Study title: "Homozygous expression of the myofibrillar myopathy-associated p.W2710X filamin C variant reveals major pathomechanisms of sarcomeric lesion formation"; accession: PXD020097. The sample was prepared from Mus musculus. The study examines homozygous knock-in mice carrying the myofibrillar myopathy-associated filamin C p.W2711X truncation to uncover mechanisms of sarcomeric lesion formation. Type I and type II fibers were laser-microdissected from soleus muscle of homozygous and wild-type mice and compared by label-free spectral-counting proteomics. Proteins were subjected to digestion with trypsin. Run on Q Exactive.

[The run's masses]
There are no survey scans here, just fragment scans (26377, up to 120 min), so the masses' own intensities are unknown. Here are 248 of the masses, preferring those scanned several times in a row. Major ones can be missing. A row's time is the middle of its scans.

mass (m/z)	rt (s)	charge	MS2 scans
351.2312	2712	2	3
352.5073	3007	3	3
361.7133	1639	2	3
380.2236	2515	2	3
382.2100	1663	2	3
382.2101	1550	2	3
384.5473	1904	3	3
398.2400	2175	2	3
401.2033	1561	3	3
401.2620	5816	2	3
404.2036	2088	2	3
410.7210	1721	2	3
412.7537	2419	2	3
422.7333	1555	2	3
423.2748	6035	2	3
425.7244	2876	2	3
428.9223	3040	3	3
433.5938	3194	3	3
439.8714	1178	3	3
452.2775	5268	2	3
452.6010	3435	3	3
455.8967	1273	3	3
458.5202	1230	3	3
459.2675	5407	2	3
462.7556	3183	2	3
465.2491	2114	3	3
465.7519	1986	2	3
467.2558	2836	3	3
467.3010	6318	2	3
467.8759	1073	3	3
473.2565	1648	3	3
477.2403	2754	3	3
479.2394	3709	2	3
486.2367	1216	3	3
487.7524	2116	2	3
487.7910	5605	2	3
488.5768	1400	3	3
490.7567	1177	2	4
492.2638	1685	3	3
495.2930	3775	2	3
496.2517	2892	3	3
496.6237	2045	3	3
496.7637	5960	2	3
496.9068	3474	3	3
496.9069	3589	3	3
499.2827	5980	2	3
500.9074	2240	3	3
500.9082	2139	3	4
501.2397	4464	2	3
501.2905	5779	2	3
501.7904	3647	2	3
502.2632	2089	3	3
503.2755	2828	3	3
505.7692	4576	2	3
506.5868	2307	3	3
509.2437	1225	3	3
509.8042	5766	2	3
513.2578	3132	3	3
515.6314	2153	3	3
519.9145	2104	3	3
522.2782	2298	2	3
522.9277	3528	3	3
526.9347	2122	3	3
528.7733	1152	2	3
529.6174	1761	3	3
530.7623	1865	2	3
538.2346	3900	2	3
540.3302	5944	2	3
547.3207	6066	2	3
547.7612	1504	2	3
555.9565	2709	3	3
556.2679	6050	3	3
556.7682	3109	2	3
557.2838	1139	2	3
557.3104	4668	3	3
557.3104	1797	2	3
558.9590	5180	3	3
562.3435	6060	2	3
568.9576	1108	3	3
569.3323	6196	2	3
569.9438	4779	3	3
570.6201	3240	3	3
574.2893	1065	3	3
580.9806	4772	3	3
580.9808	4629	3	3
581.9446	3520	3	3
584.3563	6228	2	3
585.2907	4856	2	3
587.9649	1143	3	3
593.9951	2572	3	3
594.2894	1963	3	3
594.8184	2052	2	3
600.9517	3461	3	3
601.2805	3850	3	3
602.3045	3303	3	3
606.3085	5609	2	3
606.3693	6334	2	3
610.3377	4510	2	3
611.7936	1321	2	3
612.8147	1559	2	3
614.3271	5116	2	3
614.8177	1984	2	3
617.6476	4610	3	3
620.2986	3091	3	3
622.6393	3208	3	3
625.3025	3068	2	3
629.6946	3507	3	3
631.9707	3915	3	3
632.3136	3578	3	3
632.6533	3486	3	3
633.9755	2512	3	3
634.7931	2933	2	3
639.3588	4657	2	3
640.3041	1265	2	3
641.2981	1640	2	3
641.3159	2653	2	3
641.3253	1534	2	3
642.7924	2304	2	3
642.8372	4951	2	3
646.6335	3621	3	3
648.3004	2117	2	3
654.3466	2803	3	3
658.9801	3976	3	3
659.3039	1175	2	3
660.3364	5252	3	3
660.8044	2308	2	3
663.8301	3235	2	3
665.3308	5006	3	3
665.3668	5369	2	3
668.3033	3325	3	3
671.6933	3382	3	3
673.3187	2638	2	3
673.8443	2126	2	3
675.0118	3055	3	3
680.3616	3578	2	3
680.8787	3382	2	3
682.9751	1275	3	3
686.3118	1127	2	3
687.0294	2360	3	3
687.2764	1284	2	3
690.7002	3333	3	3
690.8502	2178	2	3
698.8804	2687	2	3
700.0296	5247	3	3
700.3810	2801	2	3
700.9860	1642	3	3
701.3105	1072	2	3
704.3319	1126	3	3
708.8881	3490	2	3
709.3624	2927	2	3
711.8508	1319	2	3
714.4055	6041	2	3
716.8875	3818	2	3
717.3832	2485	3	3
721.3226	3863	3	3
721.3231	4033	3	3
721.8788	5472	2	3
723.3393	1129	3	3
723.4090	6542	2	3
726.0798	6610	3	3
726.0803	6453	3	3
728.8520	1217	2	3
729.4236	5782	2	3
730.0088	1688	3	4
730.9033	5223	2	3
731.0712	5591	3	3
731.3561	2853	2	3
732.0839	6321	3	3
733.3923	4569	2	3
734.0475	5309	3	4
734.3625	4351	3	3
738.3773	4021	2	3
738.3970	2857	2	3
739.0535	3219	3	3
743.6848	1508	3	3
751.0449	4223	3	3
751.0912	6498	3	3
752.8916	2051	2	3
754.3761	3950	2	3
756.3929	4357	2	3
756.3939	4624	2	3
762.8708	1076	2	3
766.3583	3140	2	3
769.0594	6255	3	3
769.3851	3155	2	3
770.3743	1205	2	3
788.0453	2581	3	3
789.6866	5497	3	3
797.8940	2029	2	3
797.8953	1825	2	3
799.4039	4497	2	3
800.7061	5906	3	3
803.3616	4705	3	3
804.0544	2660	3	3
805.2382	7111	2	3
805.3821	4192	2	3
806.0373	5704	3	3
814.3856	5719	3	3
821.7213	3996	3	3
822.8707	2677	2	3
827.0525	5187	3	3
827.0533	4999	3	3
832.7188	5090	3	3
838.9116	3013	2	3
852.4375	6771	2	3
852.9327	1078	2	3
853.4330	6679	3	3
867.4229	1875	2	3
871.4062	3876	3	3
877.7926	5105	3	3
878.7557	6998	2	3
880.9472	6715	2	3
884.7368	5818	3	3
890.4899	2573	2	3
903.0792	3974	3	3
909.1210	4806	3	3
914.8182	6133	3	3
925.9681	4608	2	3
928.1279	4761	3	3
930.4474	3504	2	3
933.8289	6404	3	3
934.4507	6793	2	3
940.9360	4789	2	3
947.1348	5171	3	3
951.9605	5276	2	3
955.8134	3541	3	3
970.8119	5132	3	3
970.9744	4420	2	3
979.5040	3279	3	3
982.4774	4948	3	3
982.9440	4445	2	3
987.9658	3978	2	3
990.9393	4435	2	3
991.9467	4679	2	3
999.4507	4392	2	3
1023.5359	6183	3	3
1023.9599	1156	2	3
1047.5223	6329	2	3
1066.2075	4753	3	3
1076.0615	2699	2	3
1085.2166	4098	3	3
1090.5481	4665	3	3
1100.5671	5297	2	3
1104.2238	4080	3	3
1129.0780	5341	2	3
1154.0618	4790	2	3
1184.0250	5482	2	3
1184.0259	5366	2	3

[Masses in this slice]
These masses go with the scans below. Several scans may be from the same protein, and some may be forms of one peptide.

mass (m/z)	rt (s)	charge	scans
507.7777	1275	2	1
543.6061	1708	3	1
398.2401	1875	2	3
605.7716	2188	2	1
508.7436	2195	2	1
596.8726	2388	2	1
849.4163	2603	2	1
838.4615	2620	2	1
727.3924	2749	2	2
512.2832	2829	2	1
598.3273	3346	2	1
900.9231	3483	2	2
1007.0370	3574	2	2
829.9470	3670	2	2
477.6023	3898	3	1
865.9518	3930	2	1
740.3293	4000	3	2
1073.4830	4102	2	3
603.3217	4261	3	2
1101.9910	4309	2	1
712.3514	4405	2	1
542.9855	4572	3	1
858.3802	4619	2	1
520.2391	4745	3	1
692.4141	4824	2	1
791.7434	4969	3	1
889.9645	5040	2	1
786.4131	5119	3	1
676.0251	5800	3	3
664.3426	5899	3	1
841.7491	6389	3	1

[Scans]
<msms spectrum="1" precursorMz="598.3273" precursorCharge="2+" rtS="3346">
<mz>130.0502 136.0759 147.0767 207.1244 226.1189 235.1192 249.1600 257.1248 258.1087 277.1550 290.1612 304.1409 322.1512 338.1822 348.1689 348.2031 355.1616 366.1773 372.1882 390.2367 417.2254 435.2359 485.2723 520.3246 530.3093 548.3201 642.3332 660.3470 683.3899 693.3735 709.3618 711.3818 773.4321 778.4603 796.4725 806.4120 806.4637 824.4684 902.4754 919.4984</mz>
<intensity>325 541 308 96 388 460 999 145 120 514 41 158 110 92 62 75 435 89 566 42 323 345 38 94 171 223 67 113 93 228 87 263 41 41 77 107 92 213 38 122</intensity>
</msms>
Peptide matches:
1. IYLPHSLPQQ (prob. 0.99)
Peak identities:
* 130.0502 = y1-NH3+
* 136.0759 = immonium Y
* 147.0767 = y1+
* 207.1244 = PH-CO internal
* 226.1189 = PQ internal
* 235.1192 = PH internal
* 249.1600 = a2+
* 257.1248 = y2-H2O+
* 258.1087 = y2-NH3+
* 277.1550 = b2+
* 304.1409 = PHS-H2O internal
* 322.1512 = PHS internal
* 338.1822 = HSL internal
* 348.2031 = LPH internal
* 355.1616 = y3-NH3+
* 372.1882 = y3+
* 390.2367 = b3+
* 435.2359 = LPHS internal
* 485.2723 = y4+
* 660.3470 = PHSLPQ internal
* 683.3899 = a6+
* 693.3735 = b6-H2O+
* 709.3618 = y6+
* 711.3818 = b6+
* 796.4725 = a7+
* 806.4120 = y7+
* 806.4637 = b7-H2O+
* 824.4684 = b7+
* 902.4754 = y8-NH3+
* 919.4984 = y8+

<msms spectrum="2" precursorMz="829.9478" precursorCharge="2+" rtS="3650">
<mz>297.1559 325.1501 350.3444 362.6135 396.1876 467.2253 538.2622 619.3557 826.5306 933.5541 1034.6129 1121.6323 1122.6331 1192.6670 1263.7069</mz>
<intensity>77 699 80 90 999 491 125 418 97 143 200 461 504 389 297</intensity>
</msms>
Peptide matches:
1. (pyro)-QAAAAAASTSVKPIFSR (prob. 0.90)
Peak identities:
* 297.1559 = a4+
* 325.1501 = b4+
* 396.1876 = b5+
* 467.2253 = b6+
* 538.2622 = b7+
* 619.3557 = y5+
* 933.5541 = y8+
* 1121.6323 = y10+
* 1122.6331 = y10+ M+1
* 1192.6670 = y11+
* 1263.7069 = y12+

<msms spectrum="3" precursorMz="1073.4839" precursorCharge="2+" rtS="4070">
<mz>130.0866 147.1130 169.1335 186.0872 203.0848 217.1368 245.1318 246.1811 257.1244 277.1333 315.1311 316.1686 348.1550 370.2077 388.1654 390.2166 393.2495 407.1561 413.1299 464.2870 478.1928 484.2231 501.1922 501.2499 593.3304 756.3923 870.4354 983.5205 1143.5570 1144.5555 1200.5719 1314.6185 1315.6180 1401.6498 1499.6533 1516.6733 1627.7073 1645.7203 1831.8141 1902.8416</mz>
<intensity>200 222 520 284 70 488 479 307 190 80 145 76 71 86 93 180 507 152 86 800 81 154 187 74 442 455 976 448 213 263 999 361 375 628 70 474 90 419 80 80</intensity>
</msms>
Peptide matches:
1. LMAGQEDSNGC(cam)INYEAFVK (prob. 0.99)
Peak identities:
* 130.0866 = y1-NH3+
* 147.1130 = y1+
* 186.0872 = GQ internal
* 203.0848 = MA internal
* 217.1368 = a2+
* 245.1318 = b2+
* 246.1811 = y2+
* 257.1244 = AGQ internal
* 315.1311 = GQE internal
* 316.1686 = b3+
* 348.1550 = EAF internal
* 388.1654 = C(cam)IN internal
* 393.2495 = y3+
* 407.1561 = NYE internal
* 464.2870 = y4+
* 478.1928 = NYEA internal
* 484.2231 = b5-NH3+
* 501.2499 = b5+
* 593.3304 = y5+
* 756.3923 = y6+
* 870.4354 = y7+
* 983.5205 = y8+
* 1143.5570 = y9+
* 1144.5555 = y9+ M+1
* 1200.5719 = y10+
* 1314.6185 = y11+
* 1315.6180 = y11+ M+1
* 1401.6498 = y12+
* 1499.6533 = y13-NH3+
* 1516.6733 = y13+
* 1627.7073 = y14-H2O+
* 1645.7203 = y14+

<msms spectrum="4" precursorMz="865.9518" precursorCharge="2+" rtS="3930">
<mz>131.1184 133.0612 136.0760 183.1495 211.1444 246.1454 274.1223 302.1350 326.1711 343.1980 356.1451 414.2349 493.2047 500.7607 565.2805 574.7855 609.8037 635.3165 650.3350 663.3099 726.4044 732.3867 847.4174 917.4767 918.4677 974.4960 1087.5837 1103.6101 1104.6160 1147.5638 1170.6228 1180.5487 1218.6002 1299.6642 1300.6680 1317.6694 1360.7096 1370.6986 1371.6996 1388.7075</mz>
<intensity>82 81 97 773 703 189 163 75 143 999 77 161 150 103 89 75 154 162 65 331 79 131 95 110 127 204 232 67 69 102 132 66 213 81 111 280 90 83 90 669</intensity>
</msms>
Peptide matches:
1. VAPEEHPTLLTEAPLN (prob. 0.99)
Peak identities:
* 133.0612 = y1+
* 183.1495 = PL-CO internal
* 211.1444 = PL internal
* 246.1454 = y2+
* 302.1350 = TEA internal
* 326.1711 = y3-NH3+
* 343.1980 = y3+
* 356.1451 = PEE internal
* 414.2349 = y4+
* 493.2047 = PEEH internal
* 635.3165 = a6+
* 650.3350 = b12-H2O++
* 663.3099 = b6+
* 974.4960 = b9+
* 1087.5837 = b10+
* 1170.6228 = b11-H2O+
* 1299.6642 = b12-H2O+
* 1300.6680 = b12-H2O+ M+1
* 1317.6694 = b12+
* 1360.7096 = a13+
* 1370.6986 = b13-H2O+
* 1371.6996 = b13-H2O+ M+1
* 1388.7075 = b13+

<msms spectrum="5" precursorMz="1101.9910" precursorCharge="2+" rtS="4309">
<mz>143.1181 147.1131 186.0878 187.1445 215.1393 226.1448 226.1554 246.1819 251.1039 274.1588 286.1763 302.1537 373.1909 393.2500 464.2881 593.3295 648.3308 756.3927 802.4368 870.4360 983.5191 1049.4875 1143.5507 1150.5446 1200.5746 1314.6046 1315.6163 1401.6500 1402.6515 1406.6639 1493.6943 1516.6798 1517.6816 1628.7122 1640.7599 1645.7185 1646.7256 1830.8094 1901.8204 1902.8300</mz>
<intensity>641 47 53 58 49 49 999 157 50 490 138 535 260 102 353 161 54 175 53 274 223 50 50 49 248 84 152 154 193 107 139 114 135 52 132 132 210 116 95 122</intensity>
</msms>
Relative to scan 3, this peptide measures about 57.01 Da heavier. Recurring here: scan 3's y7+, y8+, y9+, y10+, y11+, y12+, y13+ and y14+. Shifted by that mass: scan 3's b2+ to 302.1537, b3+ to 373.1909.
Peptide matches:
1. (cam)-LMAGQEDSNGC(cam)INYEAFVK (prob. 0.60)
2. LM(cam)AGQEDSNGC(cam)INYEAFVK (prob. 0.10)
Localization is not certain.
Peak identities under the best match:
* 143.1181 = a1+
* 147.1131 = y1+
* 186.0878 = GQ internal
* 246.1819 = y2+
* 274.1588 = a2+
* 302.1537 = b2+
* 373.1909 = b3+
* 393.2500 = y3+
* 464.2881 = y4+
* 593.3295 = y5+
* 756.3927 = y6+
* 870.4360 = y7+
* 983.5191 = y8+
* 1143.5507 = y9+
* 1200.5746 = y10+
* 1314.6046 = y11+
* 1401.6500 = y12+
* 1402.6515 = y12+ M+1
* 1516.6798 = y13+
* 1517.6816 = y13+ M+1
* 1645.7185 = y14+
* 1646.7256 = y14+ M+1
* 1830.8094 = y16+
* 1901.8204 = y17+
* 1902.8300 = y17+ M+1

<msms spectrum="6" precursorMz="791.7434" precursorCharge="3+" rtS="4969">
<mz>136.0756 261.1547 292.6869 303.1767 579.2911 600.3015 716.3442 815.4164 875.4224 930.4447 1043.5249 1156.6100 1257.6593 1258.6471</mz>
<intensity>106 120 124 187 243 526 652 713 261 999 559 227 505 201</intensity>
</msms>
Peptide matches:
1. M(ox)EKDLLELQTLIDVHFEQR (prob. 0.99)
Peak identities:
* 303.1767 = y2+
* 579.2911 = y4+
* 600.3015 = b10-H2O++
* 716.3442 = y5+
* 815.4164 = y6+
* 875.4224 = b7+
* 930.4447 = y7+
* 1043.5249 = y8+
* 1156.6100 = y9+
* 1257.6593 = y10+

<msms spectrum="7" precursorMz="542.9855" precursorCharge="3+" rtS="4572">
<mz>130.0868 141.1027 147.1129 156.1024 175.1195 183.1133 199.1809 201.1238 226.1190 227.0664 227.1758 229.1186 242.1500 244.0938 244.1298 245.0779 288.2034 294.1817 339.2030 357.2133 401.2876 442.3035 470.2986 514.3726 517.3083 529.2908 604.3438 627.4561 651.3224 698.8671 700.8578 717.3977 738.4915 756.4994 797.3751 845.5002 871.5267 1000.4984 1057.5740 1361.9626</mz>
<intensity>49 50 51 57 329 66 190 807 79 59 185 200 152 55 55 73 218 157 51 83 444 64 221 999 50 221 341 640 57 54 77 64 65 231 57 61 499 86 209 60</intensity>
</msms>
Peptide matches:
1. DKLLSAQDEILLLR (prob. 0.99)
Peak identities:
* 175.1195 = y1+
* 183.1133 = LS-H2O internal
* 199.1809 = LL-CO internal
* 201.1238 = LS internal
* 226.1190 = b2-H2O+
* 227.0664 = DE-H2O internal
* 227.1758 = LL internal
* 244.0938 = QD internal
* 244.1298 = b2+
* 245.0779 = DE internal
* 288.2034 = y2+
* 339.2030 = b3-H2O+
* 357.2133 = b3+
* 401.2876 = y3+
* 442.3035 = a4+
* 470.2986 = b4+
* 514.3726 = y4+
* 627.4561 = y5+
* 738.4915 = y6-H2O+
* 756.4994 = y6+
* 871.5267 = y7+
* 1000.4984 = b9+

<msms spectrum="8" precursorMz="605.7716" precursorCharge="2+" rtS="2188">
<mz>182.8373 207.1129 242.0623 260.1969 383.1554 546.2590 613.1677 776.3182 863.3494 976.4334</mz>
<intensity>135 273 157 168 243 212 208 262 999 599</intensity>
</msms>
Peptide matches:
1. FSLSDDQNER (prob. 0.90)
Peak identities:
* 207.1129 = a2+
* 546.2590 = y4+
* 776.3182 = y6+
* 863.3494 = y7+
* 976.4334 = y8+

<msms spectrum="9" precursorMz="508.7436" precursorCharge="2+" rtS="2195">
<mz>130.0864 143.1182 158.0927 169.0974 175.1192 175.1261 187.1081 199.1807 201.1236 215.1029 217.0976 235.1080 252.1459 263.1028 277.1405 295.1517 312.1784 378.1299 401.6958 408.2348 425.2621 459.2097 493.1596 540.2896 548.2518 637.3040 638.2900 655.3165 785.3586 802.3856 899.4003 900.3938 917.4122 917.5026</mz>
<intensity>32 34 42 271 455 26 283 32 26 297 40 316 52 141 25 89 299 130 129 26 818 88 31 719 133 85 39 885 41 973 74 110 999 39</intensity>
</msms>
Peptide matches:
1. VDFDDIHR (prob. 0.99)
Peak identities:
* 158.0927 = y1-NH3+
* 175.1192 = y1+
* 187.1081 = a2+
* 215.1029 = b2+
* 235.1080 = DF-CO internal
* 263.1028 = DF internal
* 295.1517 = y2-NH3+
* 312.1784 = y2+
* 378.1299 = DFD internal
* 401.6958 = y6++
* 408.2348 = y3-NH3+
* 425.2621 = y3+
* 459.2097 = y7++
* 493.1596 = DFDD internal
* 540.2896 = y4+
* 637.3040 = y5-H2O+
* 638.2900 = y5-NH3+
* 655.3165 = y5+
* 785.3586 = y6-NH3+
* 802.3856 = y6+
* 899.4003 = y7-H2O+
* 900.3938 = y7-NH3+
* 917.4122 = y7+

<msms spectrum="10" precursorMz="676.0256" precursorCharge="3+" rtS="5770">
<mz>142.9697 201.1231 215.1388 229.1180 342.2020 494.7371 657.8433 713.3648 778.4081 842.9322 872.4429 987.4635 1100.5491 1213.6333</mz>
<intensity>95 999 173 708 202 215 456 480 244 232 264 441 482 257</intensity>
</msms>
Peptide matches:
1. DLLELQTLIDVH(cam)FEQR (prob. 0.55)
2. DLLELQTLIDVHFE(cam)QR (prob. 0.10)
Localization is not certain.
Peak identities under the best match:
* 201.1231 = a2+
* 215.1388 = TL internal
* 229.1180 = b2+
* 342.2020 = b3+
* 657.8433 = y10++
* 713.3648 = y11-NH3++
* 778.4081 = y12++
* 842.9322 = y13++
* 872.4429 = y6+
* 987.4635 = y7+
* 1100.5491 = y8+
* 1213.6333 = y9+

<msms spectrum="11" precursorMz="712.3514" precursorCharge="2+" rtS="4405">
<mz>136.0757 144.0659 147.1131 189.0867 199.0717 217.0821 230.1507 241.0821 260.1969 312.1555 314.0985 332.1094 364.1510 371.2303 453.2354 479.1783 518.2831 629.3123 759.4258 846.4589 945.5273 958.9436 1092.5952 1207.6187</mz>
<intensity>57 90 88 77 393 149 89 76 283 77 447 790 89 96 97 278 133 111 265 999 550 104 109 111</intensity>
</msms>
Peptide matches:
1. DTDFVSLQEELK (prob. 0.99)
Peak identities:
* 147.1131 = y1+
* 189.0867 = a2+
* 199.0717 = b2-H2O+
* 217.0821 = b2+
* 260.1969 = y2+
* 314.0985 = b3-H2O+
* 332.1094 = b3+
* 364.1510 = TDF internal
* 371.2303 = y3-H2O+
* 479.1783 = b4+
* 518.2831 = y4+
* 629.3123 = y5-NH3+
* 759.4258 = y6+
* 846.4589 = y7+
* 945.5273 = y8+
* 1092.5952 = y9+
* 1207.6187 = y10+

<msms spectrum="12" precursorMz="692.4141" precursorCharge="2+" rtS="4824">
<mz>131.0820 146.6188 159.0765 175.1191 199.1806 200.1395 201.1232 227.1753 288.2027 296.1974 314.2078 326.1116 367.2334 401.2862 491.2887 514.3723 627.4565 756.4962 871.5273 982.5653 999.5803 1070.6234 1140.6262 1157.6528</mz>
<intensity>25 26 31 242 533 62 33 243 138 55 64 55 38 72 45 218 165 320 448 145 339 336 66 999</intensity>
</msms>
Relative to scan 7, this peptide measures about 243.12 Da lighter. Shared peaks include scan 7's y1+, y2+, y3+, y4+, y5+, y6+ and y7+. Moved by the same mass: that scan's b4+ to 227.1753 (b2+ here).
Peptide matches:
1. LLSAQDEILLLR (prob. 0.99)
Peak identities:
* 131.0820 = SA-CO internal
* 159.0765 = SA internal
* 175.1191 = y1+
* 199.1806 = a2+
* 201.1232 = LS internal
* 227.1753 = b2+
* 288.2027 = y2+
* 296.1974 = b3-H2O+
* 314.2078 = b3+
* 367.2334 = b4-H2O+
* 401.2862 = y3+
* 491.2887 = y8-H2O++
* 514.3723 = y4+
* 627.4565 = y5+
* 756.4962 = y6+
* 871.5273 = y7+
* 982.5653 = y8-NH3+
* 999.5803 = y8+
* 1070.6234 = y9+
* 1140.6262 = y10-NH3+
* 1157.6528 = y10+

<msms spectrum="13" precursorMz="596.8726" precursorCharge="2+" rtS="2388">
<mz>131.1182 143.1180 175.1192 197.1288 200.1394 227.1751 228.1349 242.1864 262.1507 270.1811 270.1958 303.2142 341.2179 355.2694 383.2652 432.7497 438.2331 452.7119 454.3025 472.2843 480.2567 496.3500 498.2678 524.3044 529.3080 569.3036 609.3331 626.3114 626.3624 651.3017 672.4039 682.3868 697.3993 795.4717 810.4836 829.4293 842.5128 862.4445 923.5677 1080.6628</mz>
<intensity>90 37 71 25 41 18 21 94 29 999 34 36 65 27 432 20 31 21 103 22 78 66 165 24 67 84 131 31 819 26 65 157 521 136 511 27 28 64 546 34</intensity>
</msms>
Peptide matches:
1. (fo)-IKIIAPPERK (prob. 0.50)
2. IK(fo)IIAPPERK (prob. 0.40)
Localization is not certain.
Peak identities under the best match:
* 227.1751 = II internal
* 242.1864 = a2+
* 270.1811 = b2+
* 303.2142 = y2+
* 355.2694 = a3+
* 383.2652 = b3+
* 480.2567 = PPER internal
* 496.3500 = b4+
* 529.3080 = y4+
* 609.3331 = y5-NH3+
* 626.3624 = y5+
* 697.3993 = y6+
* 810.4836 = y7+
* 923.5677 = y8+

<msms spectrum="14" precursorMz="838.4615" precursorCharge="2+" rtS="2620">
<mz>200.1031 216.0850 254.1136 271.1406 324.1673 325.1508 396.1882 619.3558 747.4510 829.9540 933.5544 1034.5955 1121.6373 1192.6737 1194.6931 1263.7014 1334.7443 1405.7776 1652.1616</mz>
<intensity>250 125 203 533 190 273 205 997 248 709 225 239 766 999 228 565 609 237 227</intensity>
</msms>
Against scan 2, this peptide measures about 17.03 Da heavier. The peaks in common include scan 2's y5+, y8+, y10+, y11+ and y12+.
Peptide matches:
1. QAAAAAASTSVKPIFSR (prob. 0.99)
Peak identities:
* 200.1031 = b2+
* 254.1136 = b3-NH3+
* 271.1406 = b3+
* 324.1673 = b4-H2O+
* 325.1508 = b4-NH3+
* 396.1882 = b5-NH3+
* 619.3558 = y5+
* 747.4510 = y6+
* 829.9540 = precursor-NH3++
* 933.5544 = y8+
* 1034.5955 = y9+
* 1121.6373 = y10+
* 1192.6737 = y11+
* 1263.7014 = y12+
* 1334.7443 = y13+
* 1405.7776 = y14+

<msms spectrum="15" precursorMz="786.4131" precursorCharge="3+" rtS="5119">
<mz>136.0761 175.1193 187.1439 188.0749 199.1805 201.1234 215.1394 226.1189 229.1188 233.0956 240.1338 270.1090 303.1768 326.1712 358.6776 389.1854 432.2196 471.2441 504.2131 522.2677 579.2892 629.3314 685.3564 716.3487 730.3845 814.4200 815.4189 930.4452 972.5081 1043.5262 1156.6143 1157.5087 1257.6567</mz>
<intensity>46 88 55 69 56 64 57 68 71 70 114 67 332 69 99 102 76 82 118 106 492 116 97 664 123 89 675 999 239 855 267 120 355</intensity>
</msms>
Compared with scan 6, the neutral mass is about 15.99 Da lighter. Shared peaks include that scan's y2+, y4+, y5+, y6+, y7+, y8+, y9+ and y10+.
Peptide matches:
1. MEKDLLELQTLIDVHFEQR (prob. 0.99)
Peak identities:
* 175.1193 = y1+
* 187.1439 = TL-CO internal
* 201.1234 = DL-CO internal
* 215.1394 = TL internal
* 229.1188 = DL internal
* 233.0956 = a2+
* 303.1768 = y2+
* 358.6776 = y5++
* 389.1854 = b3+
* 432.2196 = y3+
* 471.2441 = DLLE internal
* 504.2131 = b4+
* 522.2677 = y8++
* 579.2892 = y4+
* 629.3314 = y10++
* 716.3487 = y5+
* 730.3845 = b6+
* 814.4200 = y13++
* 815.4189 = y6+
* 930.4452 = y7+
* 972.5081 = b8+
* 1043.5262 = y8+
* 1156.6143 = y9+
* 1257.6567 = y10+

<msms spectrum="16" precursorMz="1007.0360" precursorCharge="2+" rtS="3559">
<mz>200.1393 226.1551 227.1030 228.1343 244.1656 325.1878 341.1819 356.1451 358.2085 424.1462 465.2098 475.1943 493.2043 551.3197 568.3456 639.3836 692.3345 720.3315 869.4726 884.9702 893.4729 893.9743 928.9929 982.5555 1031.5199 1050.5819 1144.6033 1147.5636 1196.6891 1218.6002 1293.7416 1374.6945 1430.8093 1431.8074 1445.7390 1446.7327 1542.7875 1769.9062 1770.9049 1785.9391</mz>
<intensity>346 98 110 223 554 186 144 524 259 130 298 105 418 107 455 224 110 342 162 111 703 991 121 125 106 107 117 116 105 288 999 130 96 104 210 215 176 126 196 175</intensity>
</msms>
Peptide matches:
1. (cam)-VAPEEHPTLLTEAPLNPK (prob. 0.85)
Peak identities:
* 200.1393 = a2+
* 226.1551 = y2-H2O+
* 227.1030 = PE internal
* 228.1343 = b2+
* 244.1656 = y2+
* 325.1878 = b3+
* 341.1819 = y3-NH3+
* 356.1451 = PEE internal
* 358.2085 = y3+
* 465.2098 = EHPT internal
* 493.2043 = PEEH internal
* 551.3197 = y5-NH3+
* 568.3456 = y5+
* 639.3836 = y6+
* 692.3345 = a6+
* 720.3315 = b6+
* 869.4726 = y8+
* 893.4729 = y16++
* 893.9743 = y16++ M+1
* 928.9929 = y17++
* 982.5555 = y9+
* 1031.5199 = b9+
* 1144.6033 = b10+
* 1196.6891 = y11+
* 1293.7416 = y12+
* 1374.6945 = b12+
* 1430.8093 = y13+
* 1431.8074 = y13+ M+1
* 1445.7390 = b13+
* 1446.7327 = b13+ M+1
* 1542.7875 = b14+
* 1769.9062 = b16+
* 1770.9049 = b16+ M+1
* 1785.9391 = y16+

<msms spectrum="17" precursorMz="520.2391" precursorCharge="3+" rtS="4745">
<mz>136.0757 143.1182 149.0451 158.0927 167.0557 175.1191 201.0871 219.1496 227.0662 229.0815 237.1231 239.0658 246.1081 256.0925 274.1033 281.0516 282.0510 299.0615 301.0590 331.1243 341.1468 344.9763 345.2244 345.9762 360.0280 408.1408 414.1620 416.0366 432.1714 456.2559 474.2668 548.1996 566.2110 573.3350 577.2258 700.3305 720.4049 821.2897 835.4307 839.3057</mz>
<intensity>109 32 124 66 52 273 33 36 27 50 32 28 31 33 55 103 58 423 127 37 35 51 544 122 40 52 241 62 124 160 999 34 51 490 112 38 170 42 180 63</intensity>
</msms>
Peptide matches:
1. (cam)-DTGTYEDFVEGLR (prob. 0.70)
Peak identities:
* 136.0757 = immonium Y
* 158.0927 = y1-NH3+
* 175.1191 = y1+
* 246.1081 = a2+
* 256.0925 = b2-H2O+
* 274.1033 = b2+
* 331.1243 = b3+
* 345.2244 = y3+
* 408.1408 = YED internal
* 414.1620 = b4-H2O+
* 432.1714 = b4+
* 456.2559 = y4-H2O+
* 474.2668 = y4+
* 573.3350 = y5+
* 577.2258 = b5-H2O+
* 720.4049 = y6+
* 821.2897 = b7-H2O+
* 835.4307 = y7+
* 839.3057 = b7+

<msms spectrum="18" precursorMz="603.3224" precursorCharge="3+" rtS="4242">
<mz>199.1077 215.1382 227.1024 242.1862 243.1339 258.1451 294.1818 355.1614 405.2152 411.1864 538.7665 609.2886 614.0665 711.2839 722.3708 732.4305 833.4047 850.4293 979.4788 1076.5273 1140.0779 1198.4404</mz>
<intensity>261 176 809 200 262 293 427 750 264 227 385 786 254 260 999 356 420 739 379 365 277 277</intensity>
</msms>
Peptide matches:
1. IKIEFTPEQIE(cam)EFK (prob. 0.65)
2. IKIEFTPEQIEE(cam)FK (prob. 0.10)
Localization is not certain.
Peak identities under the best match:
* 199.1077 = TP internal
* 215.1382 = IE-CO internal
* 227.1024 = PE internal
* 242.1862 = b2+
* 243.1339 = IE internal
* 294.1818 = y2+
* 355.1614 = PEQ internal
* 405.2152 = y3-H2O+
* 538.7665 = y8++
* 609.2886 = y4+
* 722.3708 = y5+
* 732.4305 = b6+
* 833.4047 = y6-NH3+
* 850.4293 = y6+
* 979.4788 = y7+
* 1076.5273 = y8+

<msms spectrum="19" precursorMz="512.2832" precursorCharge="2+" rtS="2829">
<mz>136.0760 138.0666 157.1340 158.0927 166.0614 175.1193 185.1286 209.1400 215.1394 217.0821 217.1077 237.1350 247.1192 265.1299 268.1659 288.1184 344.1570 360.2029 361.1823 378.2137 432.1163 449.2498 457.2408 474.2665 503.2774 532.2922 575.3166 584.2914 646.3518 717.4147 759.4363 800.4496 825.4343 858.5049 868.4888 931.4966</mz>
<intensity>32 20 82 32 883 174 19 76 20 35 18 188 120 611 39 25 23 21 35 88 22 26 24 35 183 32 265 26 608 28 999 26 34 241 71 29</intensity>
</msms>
Peptide matches:
1. (fo)-HVLATLGER (prob. 0.90)
Peak identities:
* 138.0666 = a1+
* 157.1340 = LA-CO internal
* 158.0927 = y1-NH3+
* 166.0614 = b1+
* 175.1193 = y1+
* 185.1286 = LA internal
* 215.1394 = TL internal
* 237.1350 = a2+
* 247.1192 = b2-H2O+
* 265.1299 = b2+
* 344.1570 = y3-NH3+
* 360.2029 = b3-H2O+
* 361.1823 = y3+
* 378.2137 = b3+
* 449.2498 = b4+
* 457.2408 = y4-NH3+
* 474.2665 = y4+
* 503.2774 = precursor-H2O++
* 532.2922 = b5-H2O+
* 575.3166 = y5+
* 646.3518 = y6+
* 759.4363 = y7+
* 858.5049 = y8+

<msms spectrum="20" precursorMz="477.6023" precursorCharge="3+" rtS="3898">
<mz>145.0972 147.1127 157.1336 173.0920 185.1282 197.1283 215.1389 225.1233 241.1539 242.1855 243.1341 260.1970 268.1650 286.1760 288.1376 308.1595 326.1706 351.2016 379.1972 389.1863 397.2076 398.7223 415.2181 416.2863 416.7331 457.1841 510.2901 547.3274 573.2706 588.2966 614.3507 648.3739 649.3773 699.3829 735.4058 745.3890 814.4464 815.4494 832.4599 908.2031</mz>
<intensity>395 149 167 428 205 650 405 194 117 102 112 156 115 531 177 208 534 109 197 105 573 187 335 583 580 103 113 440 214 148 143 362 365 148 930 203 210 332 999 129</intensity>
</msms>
Peptide matches:
1. EITALAPSTMK(fo)IK (prob. 0.90)
Peak identities:
* 145.0972 = TA-CO internal
* 147.1127 = y1+
* 157.1336 = AL-CO internal
* 173.0920 = TA internal
* 185.1282 = AL internal
* 215.1389 = a2+
* 225.1233 = b2-H2O+
* 242.1855 = y2-H2O+
* 243.1341 = b2+
* 260.1970 = y2+
* 268.1650 = ITA-H2O internal
* 286.1760 = ITA internal
* 288.1376 = MK(fo) internal
* 326.1706 = b3-H2O+
* 389.1863 = TMK(fo) internal
* 397.2076 = b4-H2O+
* 415.2181 = b4+
* 416.2863 = y3+
* 416.7331 = y7++
* 510.2901 = b5-H2O+
* 547.3274 = y4+
* 573.2706 = PSTMK(fo) internal
* 648.3739 = y5+
* 735.4058 = y6+
* 814.4464 = y7-H2O+
* 832.4599 = y7+

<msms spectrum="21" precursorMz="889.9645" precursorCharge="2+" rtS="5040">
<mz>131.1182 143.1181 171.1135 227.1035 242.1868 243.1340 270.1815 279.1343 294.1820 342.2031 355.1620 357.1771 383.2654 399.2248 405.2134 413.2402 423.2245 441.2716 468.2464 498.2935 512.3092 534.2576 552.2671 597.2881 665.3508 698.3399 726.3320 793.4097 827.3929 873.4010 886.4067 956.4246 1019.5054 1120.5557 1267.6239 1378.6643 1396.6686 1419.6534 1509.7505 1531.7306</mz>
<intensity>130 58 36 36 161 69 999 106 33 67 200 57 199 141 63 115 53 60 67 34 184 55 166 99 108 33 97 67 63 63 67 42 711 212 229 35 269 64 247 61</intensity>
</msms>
Peptide matches:
1. IK(fo)IEFTPEQIEEFK (prob. 0.85)
Peak identities:
* 227.1035 = PE internal
* 242.1868 = a2+
* 243.1340 = IE internal
* 270.1815 = b2+
* 294.1820 = y2+
* 355.1620 = PEQ internal
* 383.2654 = b3+
* 399.2248 = K(fo)IE internal
* 405.2134 = y3-H2O+
* 423.2245 = y3+
* 468.2464 = PEQI internal
* 512.3092 = b4+
* 534.2576 = y4-H2O+
* 552.2671 = y4+
* 597.2881 = PEQIE internal
* 665.3508 = y5+
* 726.3320 = PEQIEE internal
* 793.4097 = y6+
* 1019.5054 = y8+
* 1120.5557 = y9+
* 1267.6239 = y10+
* 1378.6643 = y11-H2O+
* 1396.6686 = y11+
* 1509.7505 = y12+

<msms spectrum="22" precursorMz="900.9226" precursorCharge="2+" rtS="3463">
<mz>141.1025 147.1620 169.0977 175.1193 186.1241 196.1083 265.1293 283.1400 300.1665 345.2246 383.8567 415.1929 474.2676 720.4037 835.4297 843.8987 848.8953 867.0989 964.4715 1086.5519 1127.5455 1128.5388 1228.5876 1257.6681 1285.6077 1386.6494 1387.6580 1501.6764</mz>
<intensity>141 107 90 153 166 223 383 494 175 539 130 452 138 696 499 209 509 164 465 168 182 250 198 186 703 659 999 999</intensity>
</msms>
Peptide matches:
1. (cam)-NKDTGTYEDFVEGLR (prob. 0.75)
2. NK(cam)DTGTYEDFVEGLR (prob. 0.15)
Localization is not certain.
Peak identities under the best match:
* 175.1193 = y1+
* 283.1400 = b2-NH3+
* 300.1665 = b2+
* 345.2246 = y3+
* 415.1929 = b3+
* 474.2676 = y4+
* 720.4037 = y6+
* 835.4297 = y7+
* 964.4715 = y8+
* 1127.5455 = y9+
* 1228.5876 = y10+
* 1285.6077 = y11+
* 1386.6494 = y12+
* 1387.6580 = y12+ M+1
* 1501.6764 = y13+

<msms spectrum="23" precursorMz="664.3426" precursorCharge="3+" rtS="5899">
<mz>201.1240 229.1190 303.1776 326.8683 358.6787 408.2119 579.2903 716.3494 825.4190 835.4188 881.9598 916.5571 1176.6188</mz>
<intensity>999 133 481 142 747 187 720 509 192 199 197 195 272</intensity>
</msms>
Peptide matches:
1. DLLELQTLIDVHFEQR with a sodium ion in place of a proton (+21.982 Da) (unlocalised) (prob. 0.40)
Peak identities:
* 201.1240 = a2+
* 229.1190 = b2+
* 303.1776 = y2+
* 358.6787 = y5++
* 408.2119 = y6++
* 579.2903 = y4+
* 716.3494 = y5+
* 825.4190 = y13++
* 835.4188 = b7+
* 881.9598 = y14++
* 1176.6188 = b10+

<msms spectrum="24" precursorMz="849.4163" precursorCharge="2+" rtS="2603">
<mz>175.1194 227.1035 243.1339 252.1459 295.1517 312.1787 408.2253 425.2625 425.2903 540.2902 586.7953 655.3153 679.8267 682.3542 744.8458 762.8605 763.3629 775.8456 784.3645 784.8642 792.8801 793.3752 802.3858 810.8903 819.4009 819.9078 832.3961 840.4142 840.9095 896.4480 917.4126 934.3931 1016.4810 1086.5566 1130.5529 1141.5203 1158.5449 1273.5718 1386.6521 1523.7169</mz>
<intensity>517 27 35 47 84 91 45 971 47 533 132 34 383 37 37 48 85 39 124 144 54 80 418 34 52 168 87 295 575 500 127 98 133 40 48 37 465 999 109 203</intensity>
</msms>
Relative to scan 9, this peptide measures about 681.35 Da heavier. Shared peaks include that scan's y1+, y2+, y3+, y4+, y5+, y6+ and y7+. Moved by the same mass: that scan's b2+ to 896.4480 (b8+ here).
Peptide matches:
1. IPEGERVDFDDIHR (prob. 0.99)
Peak identities:
* 175.1194 = y1+
* 227.1035 = PE internal
* 295.1517 = y2-NH3+
* 312.1787 = y2+
* 425.2625 = y3+
* 540.2902 = y4+
* 586.7953 = y9++
* 655.3153 = y5+
* 679.8267 = y11++
* 682.3542 = b6+
* 792.8801 = y13++
* 793.3752 = y13++ M+1
* 802.3858 = y6+
* 840.4142 = precursor-H2O++
* 840.9095 = precursor-NH3++
* 896.4480 = b8+
* 917.4126 = y7+
* 1016.4810 = y8+
* 1130.5529 = a10+
* 1141.5203 = b10-NH3+
* 1158.5449 = b10+
* 1273.5718 = b11+
* 1386.6521 = b12+
* 1523.7169 = b13+

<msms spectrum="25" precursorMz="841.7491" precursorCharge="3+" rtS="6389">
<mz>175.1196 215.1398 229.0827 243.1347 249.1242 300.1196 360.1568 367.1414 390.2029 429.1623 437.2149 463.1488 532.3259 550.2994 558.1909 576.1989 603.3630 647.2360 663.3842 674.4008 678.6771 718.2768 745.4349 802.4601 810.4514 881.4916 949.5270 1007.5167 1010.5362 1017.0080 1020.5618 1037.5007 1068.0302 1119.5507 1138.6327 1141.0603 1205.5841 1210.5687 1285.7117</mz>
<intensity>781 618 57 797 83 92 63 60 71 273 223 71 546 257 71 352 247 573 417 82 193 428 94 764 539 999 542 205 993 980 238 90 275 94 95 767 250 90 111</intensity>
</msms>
Peptide matches:
1. IEFTPEQIEEFKEAFLLFDR plus a sodium ion in place of a proton (+21.982 Da), site not determined (prob. 0.90)
Peak identities:
* 175.1196 = y1+
* 215.1398 = a2+
* 243.1347 = b2+
* 249.1242 = FT internal
* 390.2029 = b3+
* 437.2149 = y3+
* 550.2994 = y4+
* 663.3842 = y5+
* 810.4514 = y6+
* 881.4916 = y7+
* 1010.5362 = y8+
* 1017.0080 = y16++
* 1138.6327 = y9+
* 1141.0603 = y18++
* 1205.5841 = y19++
* 1285.7117 = y10+

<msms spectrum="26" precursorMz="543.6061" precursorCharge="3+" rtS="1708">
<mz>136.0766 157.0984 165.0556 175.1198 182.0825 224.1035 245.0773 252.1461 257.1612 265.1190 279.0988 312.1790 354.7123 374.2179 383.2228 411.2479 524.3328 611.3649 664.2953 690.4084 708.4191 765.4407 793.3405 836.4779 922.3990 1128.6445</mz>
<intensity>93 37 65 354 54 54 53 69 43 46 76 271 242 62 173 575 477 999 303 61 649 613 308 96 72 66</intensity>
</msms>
Peptide matches:
1. KQEYDEAGPSIVHR (prob. 0.99)
Peak identities:
* 136.0766 = immonium Y
* 175.1198 = y1+
* 245.0773 = DE internal
* 257.1612 = b2+
* 279.0988 = YD internal
* 312.1790 = y2+
* 354.7123 = y6++
* 374.2179 = y7-H2O++
* 383.2228 = y7++
* 411.2479 = y3+
* 524.3328 = y4+
* 611.3649 = y5+
* 664.2953 = b5+
* 690.4084 = y6-H2O+
* 708.4191 = y6+
* 765.4407 = y7+
* 793.3405 = b6+
* 836.4779 = y8+

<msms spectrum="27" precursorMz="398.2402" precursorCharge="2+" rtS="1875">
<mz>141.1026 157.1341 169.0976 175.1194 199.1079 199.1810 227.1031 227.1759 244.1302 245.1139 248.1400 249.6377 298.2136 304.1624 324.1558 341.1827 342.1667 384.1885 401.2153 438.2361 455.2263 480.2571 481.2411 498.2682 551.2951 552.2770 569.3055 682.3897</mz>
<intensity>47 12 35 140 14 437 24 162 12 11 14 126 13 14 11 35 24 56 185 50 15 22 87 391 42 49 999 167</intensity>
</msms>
Peptide matches:
1. IIAPPER (prob. 0.99)
Peak identities:
* 141.1026 = AP-CO internal
* 169.0976 = AP internal
* 175.1194 = y1+
* 199.1079 = PE-CO internal
* 199.1810 = a2+
* 227.1031 = PE internal
* 227.1759 = b2+
* 249.6377 = y4++
* 298.2136 = b3+
* 304.1624 = y2+
* 324.1558 = PPE internal
* 384.1885 = y3-NH3+
* 401.2153 = y3+
* 480.2571 = y4-H2O+
* 481.2411 = y4-NH3+
* 498.2682 = y4+
* 551.2951 = y5-H2O+
* 552.2770 = y5-NH3+
* 569.3055 = y5+
* 682.3897 = y6+

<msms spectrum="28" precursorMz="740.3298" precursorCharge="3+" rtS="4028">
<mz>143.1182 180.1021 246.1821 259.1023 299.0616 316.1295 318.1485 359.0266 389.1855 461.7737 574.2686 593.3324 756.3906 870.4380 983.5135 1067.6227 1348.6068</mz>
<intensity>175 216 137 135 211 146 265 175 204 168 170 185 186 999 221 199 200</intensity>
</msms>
Peptide matches:
1. (cam)-LM(ox)AGQEDSNGC(cam)INYEAFVK (prob. 0.40)
Peak identities:
* 143.1182 = a1+
* 246.1821 = y2+
* 259.1023 = SNG internal
* 318.1485 = b2+
* 389.1855 = b3+
* 574.2686 = b5+
* 593.3324 = y5+
* 756.3906 = y6+
* 870.4380 = y7+
* 983.5135 = y8+

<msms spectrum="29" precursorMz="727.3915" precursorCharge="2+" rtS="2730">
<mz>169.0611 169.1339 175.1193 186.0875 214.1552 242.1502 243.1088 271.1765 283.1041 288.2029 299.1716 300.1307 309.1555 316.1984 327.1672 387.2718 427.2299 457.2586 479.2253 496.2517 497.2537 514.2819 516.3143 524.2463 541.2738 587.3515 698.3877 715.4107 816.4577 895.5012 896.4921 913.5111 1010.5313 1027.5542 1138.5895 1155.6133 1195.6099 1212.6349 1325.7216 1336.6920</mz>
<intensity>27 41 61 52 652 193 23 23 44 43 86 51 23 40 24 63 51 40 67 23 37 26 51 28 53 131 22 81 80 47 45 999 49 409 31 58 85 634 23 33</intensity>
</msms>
Peptide matches:
1. (cam)-ALGQNPTQAEVLR (prob. 0.80)
Peak identities:
* 175.1193 = y1+
* 186.0875 = GQ internal
* 214.1552 = a2+
* 242.1502 = b2+
* 243.1088 = QN internal
* 271.1765 = a3+
* 288.2029 = y2+
* 299.1716 = b3+
* 300.1307 = GQN internal
* 309.1555 = PTQ-H2O internal
* 327.1672 = PTQ internal
* 387.2718 = y3+
* 427.2299 = b4+
* 457.2586 = y8++
* 514.2819 = y9++
* 516.3143 = y4+
* 524.2463 = b5-NH3+
* 541.2738 = b5+
* 587.3515 = y5+
* 698.3877 = y6-NH3+
* 715.4107 = y6+
* 816.4577 = y7+
* 895.5012 = y8-H2O+
* 896.4921 = y8-NH3+
* 913.5111 = y8+
* 1010.5313 = y9-NH3+
* 1027.5542 = y9+
* 1138.5895 = y10-NH3+
* 1155.6133 = y10+
* 1195.6099 = y11-NH3+
* 1212.6349 = y11+
* 1325.7216 = y12+

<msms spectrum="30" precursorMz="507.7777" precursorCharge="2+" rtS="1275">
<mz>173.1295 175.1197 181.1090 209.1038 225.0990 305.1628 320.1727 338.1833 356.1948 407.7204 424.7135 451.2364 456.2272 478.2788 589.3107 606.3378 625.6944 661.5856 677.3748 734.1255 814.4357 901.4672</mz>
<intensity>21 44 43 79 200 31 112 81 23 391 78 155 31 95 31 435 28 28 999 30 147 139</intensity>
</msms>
Peptide matches:
1. ISHAQK(fo)FR (prob. 0.90)
Peak identities:
* 173.1295 = a2+
* 175.1197 = y1+
* 181.1090 = HA-CO internal
* 209.1038 = HA internal
* 225.0990 = SH internal
* 305.1628 = y2-NH3+
* 320.1727 = b3-H2O+
* 338.1833 = b3+
* 356.1948 = AQK(fo) internal
* 407.7204 = y6++
* 451.2364 = y7++
* 478.2788 = y3+
* 589.3107 = y4-NH3+
* 606.3378 = y4+
* 677.3748 = y5+
* 814.4357 = y6+
* 901.4672 = y7+

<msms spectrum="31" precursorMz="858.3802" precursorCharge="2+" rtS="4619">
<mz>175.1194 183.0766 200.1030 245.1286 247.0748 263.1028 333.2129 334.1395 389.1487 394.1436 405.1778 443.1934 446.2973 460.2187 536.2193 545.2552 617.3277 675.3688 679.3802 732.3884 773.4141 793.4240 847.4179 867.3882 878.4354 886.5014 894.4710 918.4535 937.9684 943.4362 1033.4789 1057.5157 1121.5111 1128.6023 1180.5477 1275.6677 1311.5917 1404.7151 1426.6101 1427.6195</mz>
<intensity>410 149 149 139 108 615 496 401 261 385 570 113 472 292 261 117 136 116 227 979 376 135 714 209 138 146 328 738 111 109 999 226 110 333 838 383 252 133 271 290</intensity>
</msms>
Peptide matches:
1. AAFDMFDADGGGDISVK (prob. 0.99)
Peak identities:
* 247.0748 = DM internal
* 263.1028 = FD internal
* 333.2129 = y3+
* 334.1395 = AFD internal
* 394.1436 = FDM internal
* 405.1778 = b4+
* 446.2973 = y4+
* 536.2193 = b5+
* 675.3688 = y7+
* 732.3884 = y8+
* 847.4179 = y9+
* 918.4535 = y10+
* 1033.4789 = y11+
* 1180.5477 = y12+
* 1311.5917 = y13+
* 1426.6101 = y14+
* 1427.6195 = y14+ M+1

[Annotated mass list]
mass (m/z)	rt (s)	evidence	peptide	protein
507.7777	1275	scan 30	ISHAQK(fo)FR	Tnnt1
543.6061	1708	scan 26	KQEYDEAGPSIVHR	Acta1 (or a close relative)
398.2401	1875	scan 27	IIAPPER	Acta1 (or a close relative)
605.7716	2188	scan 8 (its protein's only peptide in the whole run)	FSLSDDQNER	Map4 (rests on one peptide)
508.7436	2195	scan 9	VDFDDIHR	Tnnt1 (or a close relative)
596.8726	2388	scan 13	(fo)-IKIIAPPERK (site uncertain)	Acta1 (or a close relative)
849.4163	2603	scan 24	IPEGERVDFDDIHR	Tnnt1
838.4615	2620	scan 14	QAAAAAASTSVKPIFSR	Ndufa6
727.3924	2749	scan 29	(cam)-ALGQNPTQAEVLR (uncertain)	Myl3, if the peptide is right
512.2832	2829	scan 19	(fo)-HVLATLGER	Myl3
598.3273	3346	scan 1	IYLPHSLPQQ	Mtatp8
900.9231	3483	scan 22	(cam)-NKDTGTYEDFVEGLR (site uncertain)	Myl3
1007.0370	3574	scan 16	(cam)-VAPEEHPTLLTEAPLNPK	Acta1 (or a close relative)
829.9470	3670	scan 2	(pyro)-QAAAAAASTSVKPIFSR	Ndufa6
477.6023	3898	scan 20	EITALAPSTMK(fo)IK	Acta1 (or a close relative)
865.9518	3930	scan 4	VAPEEHPTLLTEAPLN	Acta1 (or a close relative)
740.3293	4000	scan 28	(cam)-LM(ox)AGQEDSNGC(cam)INYEAFVK (only a guess)	Myl3, if the peptide is right
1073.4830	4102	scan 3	LMAGQEDSNGC(cam)INYEAFVK	Myl3
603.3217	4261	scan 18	IKIEFTPEQIE(cam)EFK (uncertain)	Myl3, if the peptide is right
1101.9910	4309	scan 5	(cam)-LMAGQEDSNGC(cam)INYEAFVK (uncertain)	Myl3, if the peptide is right
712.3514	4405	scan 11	DTDFVSLQEELK	Slmap
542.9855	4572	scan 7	DKLLSAQDEILLLR	Slmap
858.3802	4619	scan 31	AAFDMFDADGGGDISVK	Tnnc2
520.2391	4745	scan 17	(cam)-DTGTYEDFVEGLR (uncertain)	Myl3, if the peptide is right
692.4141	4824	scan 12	LLSAQDEILLLR	Slmap
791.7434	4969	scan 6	M(ox)EKDLLELQTLIDVHFEQR	Tnnt1
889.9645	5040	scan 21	IK(fo)IEFTPEQIEEFK	Myl3
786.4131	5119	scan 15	MEKDLLELQTLIDVHFEQR	Tnnt1
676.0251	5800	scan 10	DLLELQTLIDVH(cam)FEQR (uncertain)	Tnnt1, if the peptide is right
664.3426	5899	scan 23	DLLELQTLIDVHFEQR with a sodium ion in place of a proton (+21.982 Da) (unlocalised) (only a guess)	Tnnt1, if the peptide is right
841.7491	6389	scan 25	IEFTPEQIEEFKEAFLLFDR plus a sodium ion in place of a proton (+21.982 Da), site not determined	Myl3

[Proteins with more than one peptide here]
- Scans 3, 19, 21, 22 and 25: 5 peptides of Myosin light chain 3 (Myl3, P09542). These scans cover residues 51-72, 133-147, 164-172 and 181-199 of its 204 residues. Scans 5, 17, 18, 28 and 29 may belong here too.
- Scans 4, 13, 16, 20, 26 and 27: 6 peptides of Actin, alpha skeletal muscle (Acta1, P68134). These scans cover residues 98-115, 318-338 and 361-374 of its 377 residues. Each could also come from a close relative.
- Scans 6, 9, 15, 24 and 30: 4 peptides of Troponin T, slow skeletal muscle (Tnnt1, O88346). These scans cover residues 55-68, 71-89 and 242-249 of its 262 residues. 1 of the peptides could also come from a close relative. Scans 10 and 23 may belong here too.
- Scans 7, 11 and 12: 3 peptides of Sarcolemmal membrane-associated protein (Slmap, Q3URD3). These scans cover residues 592-605 and 616-627 of its 845 residues.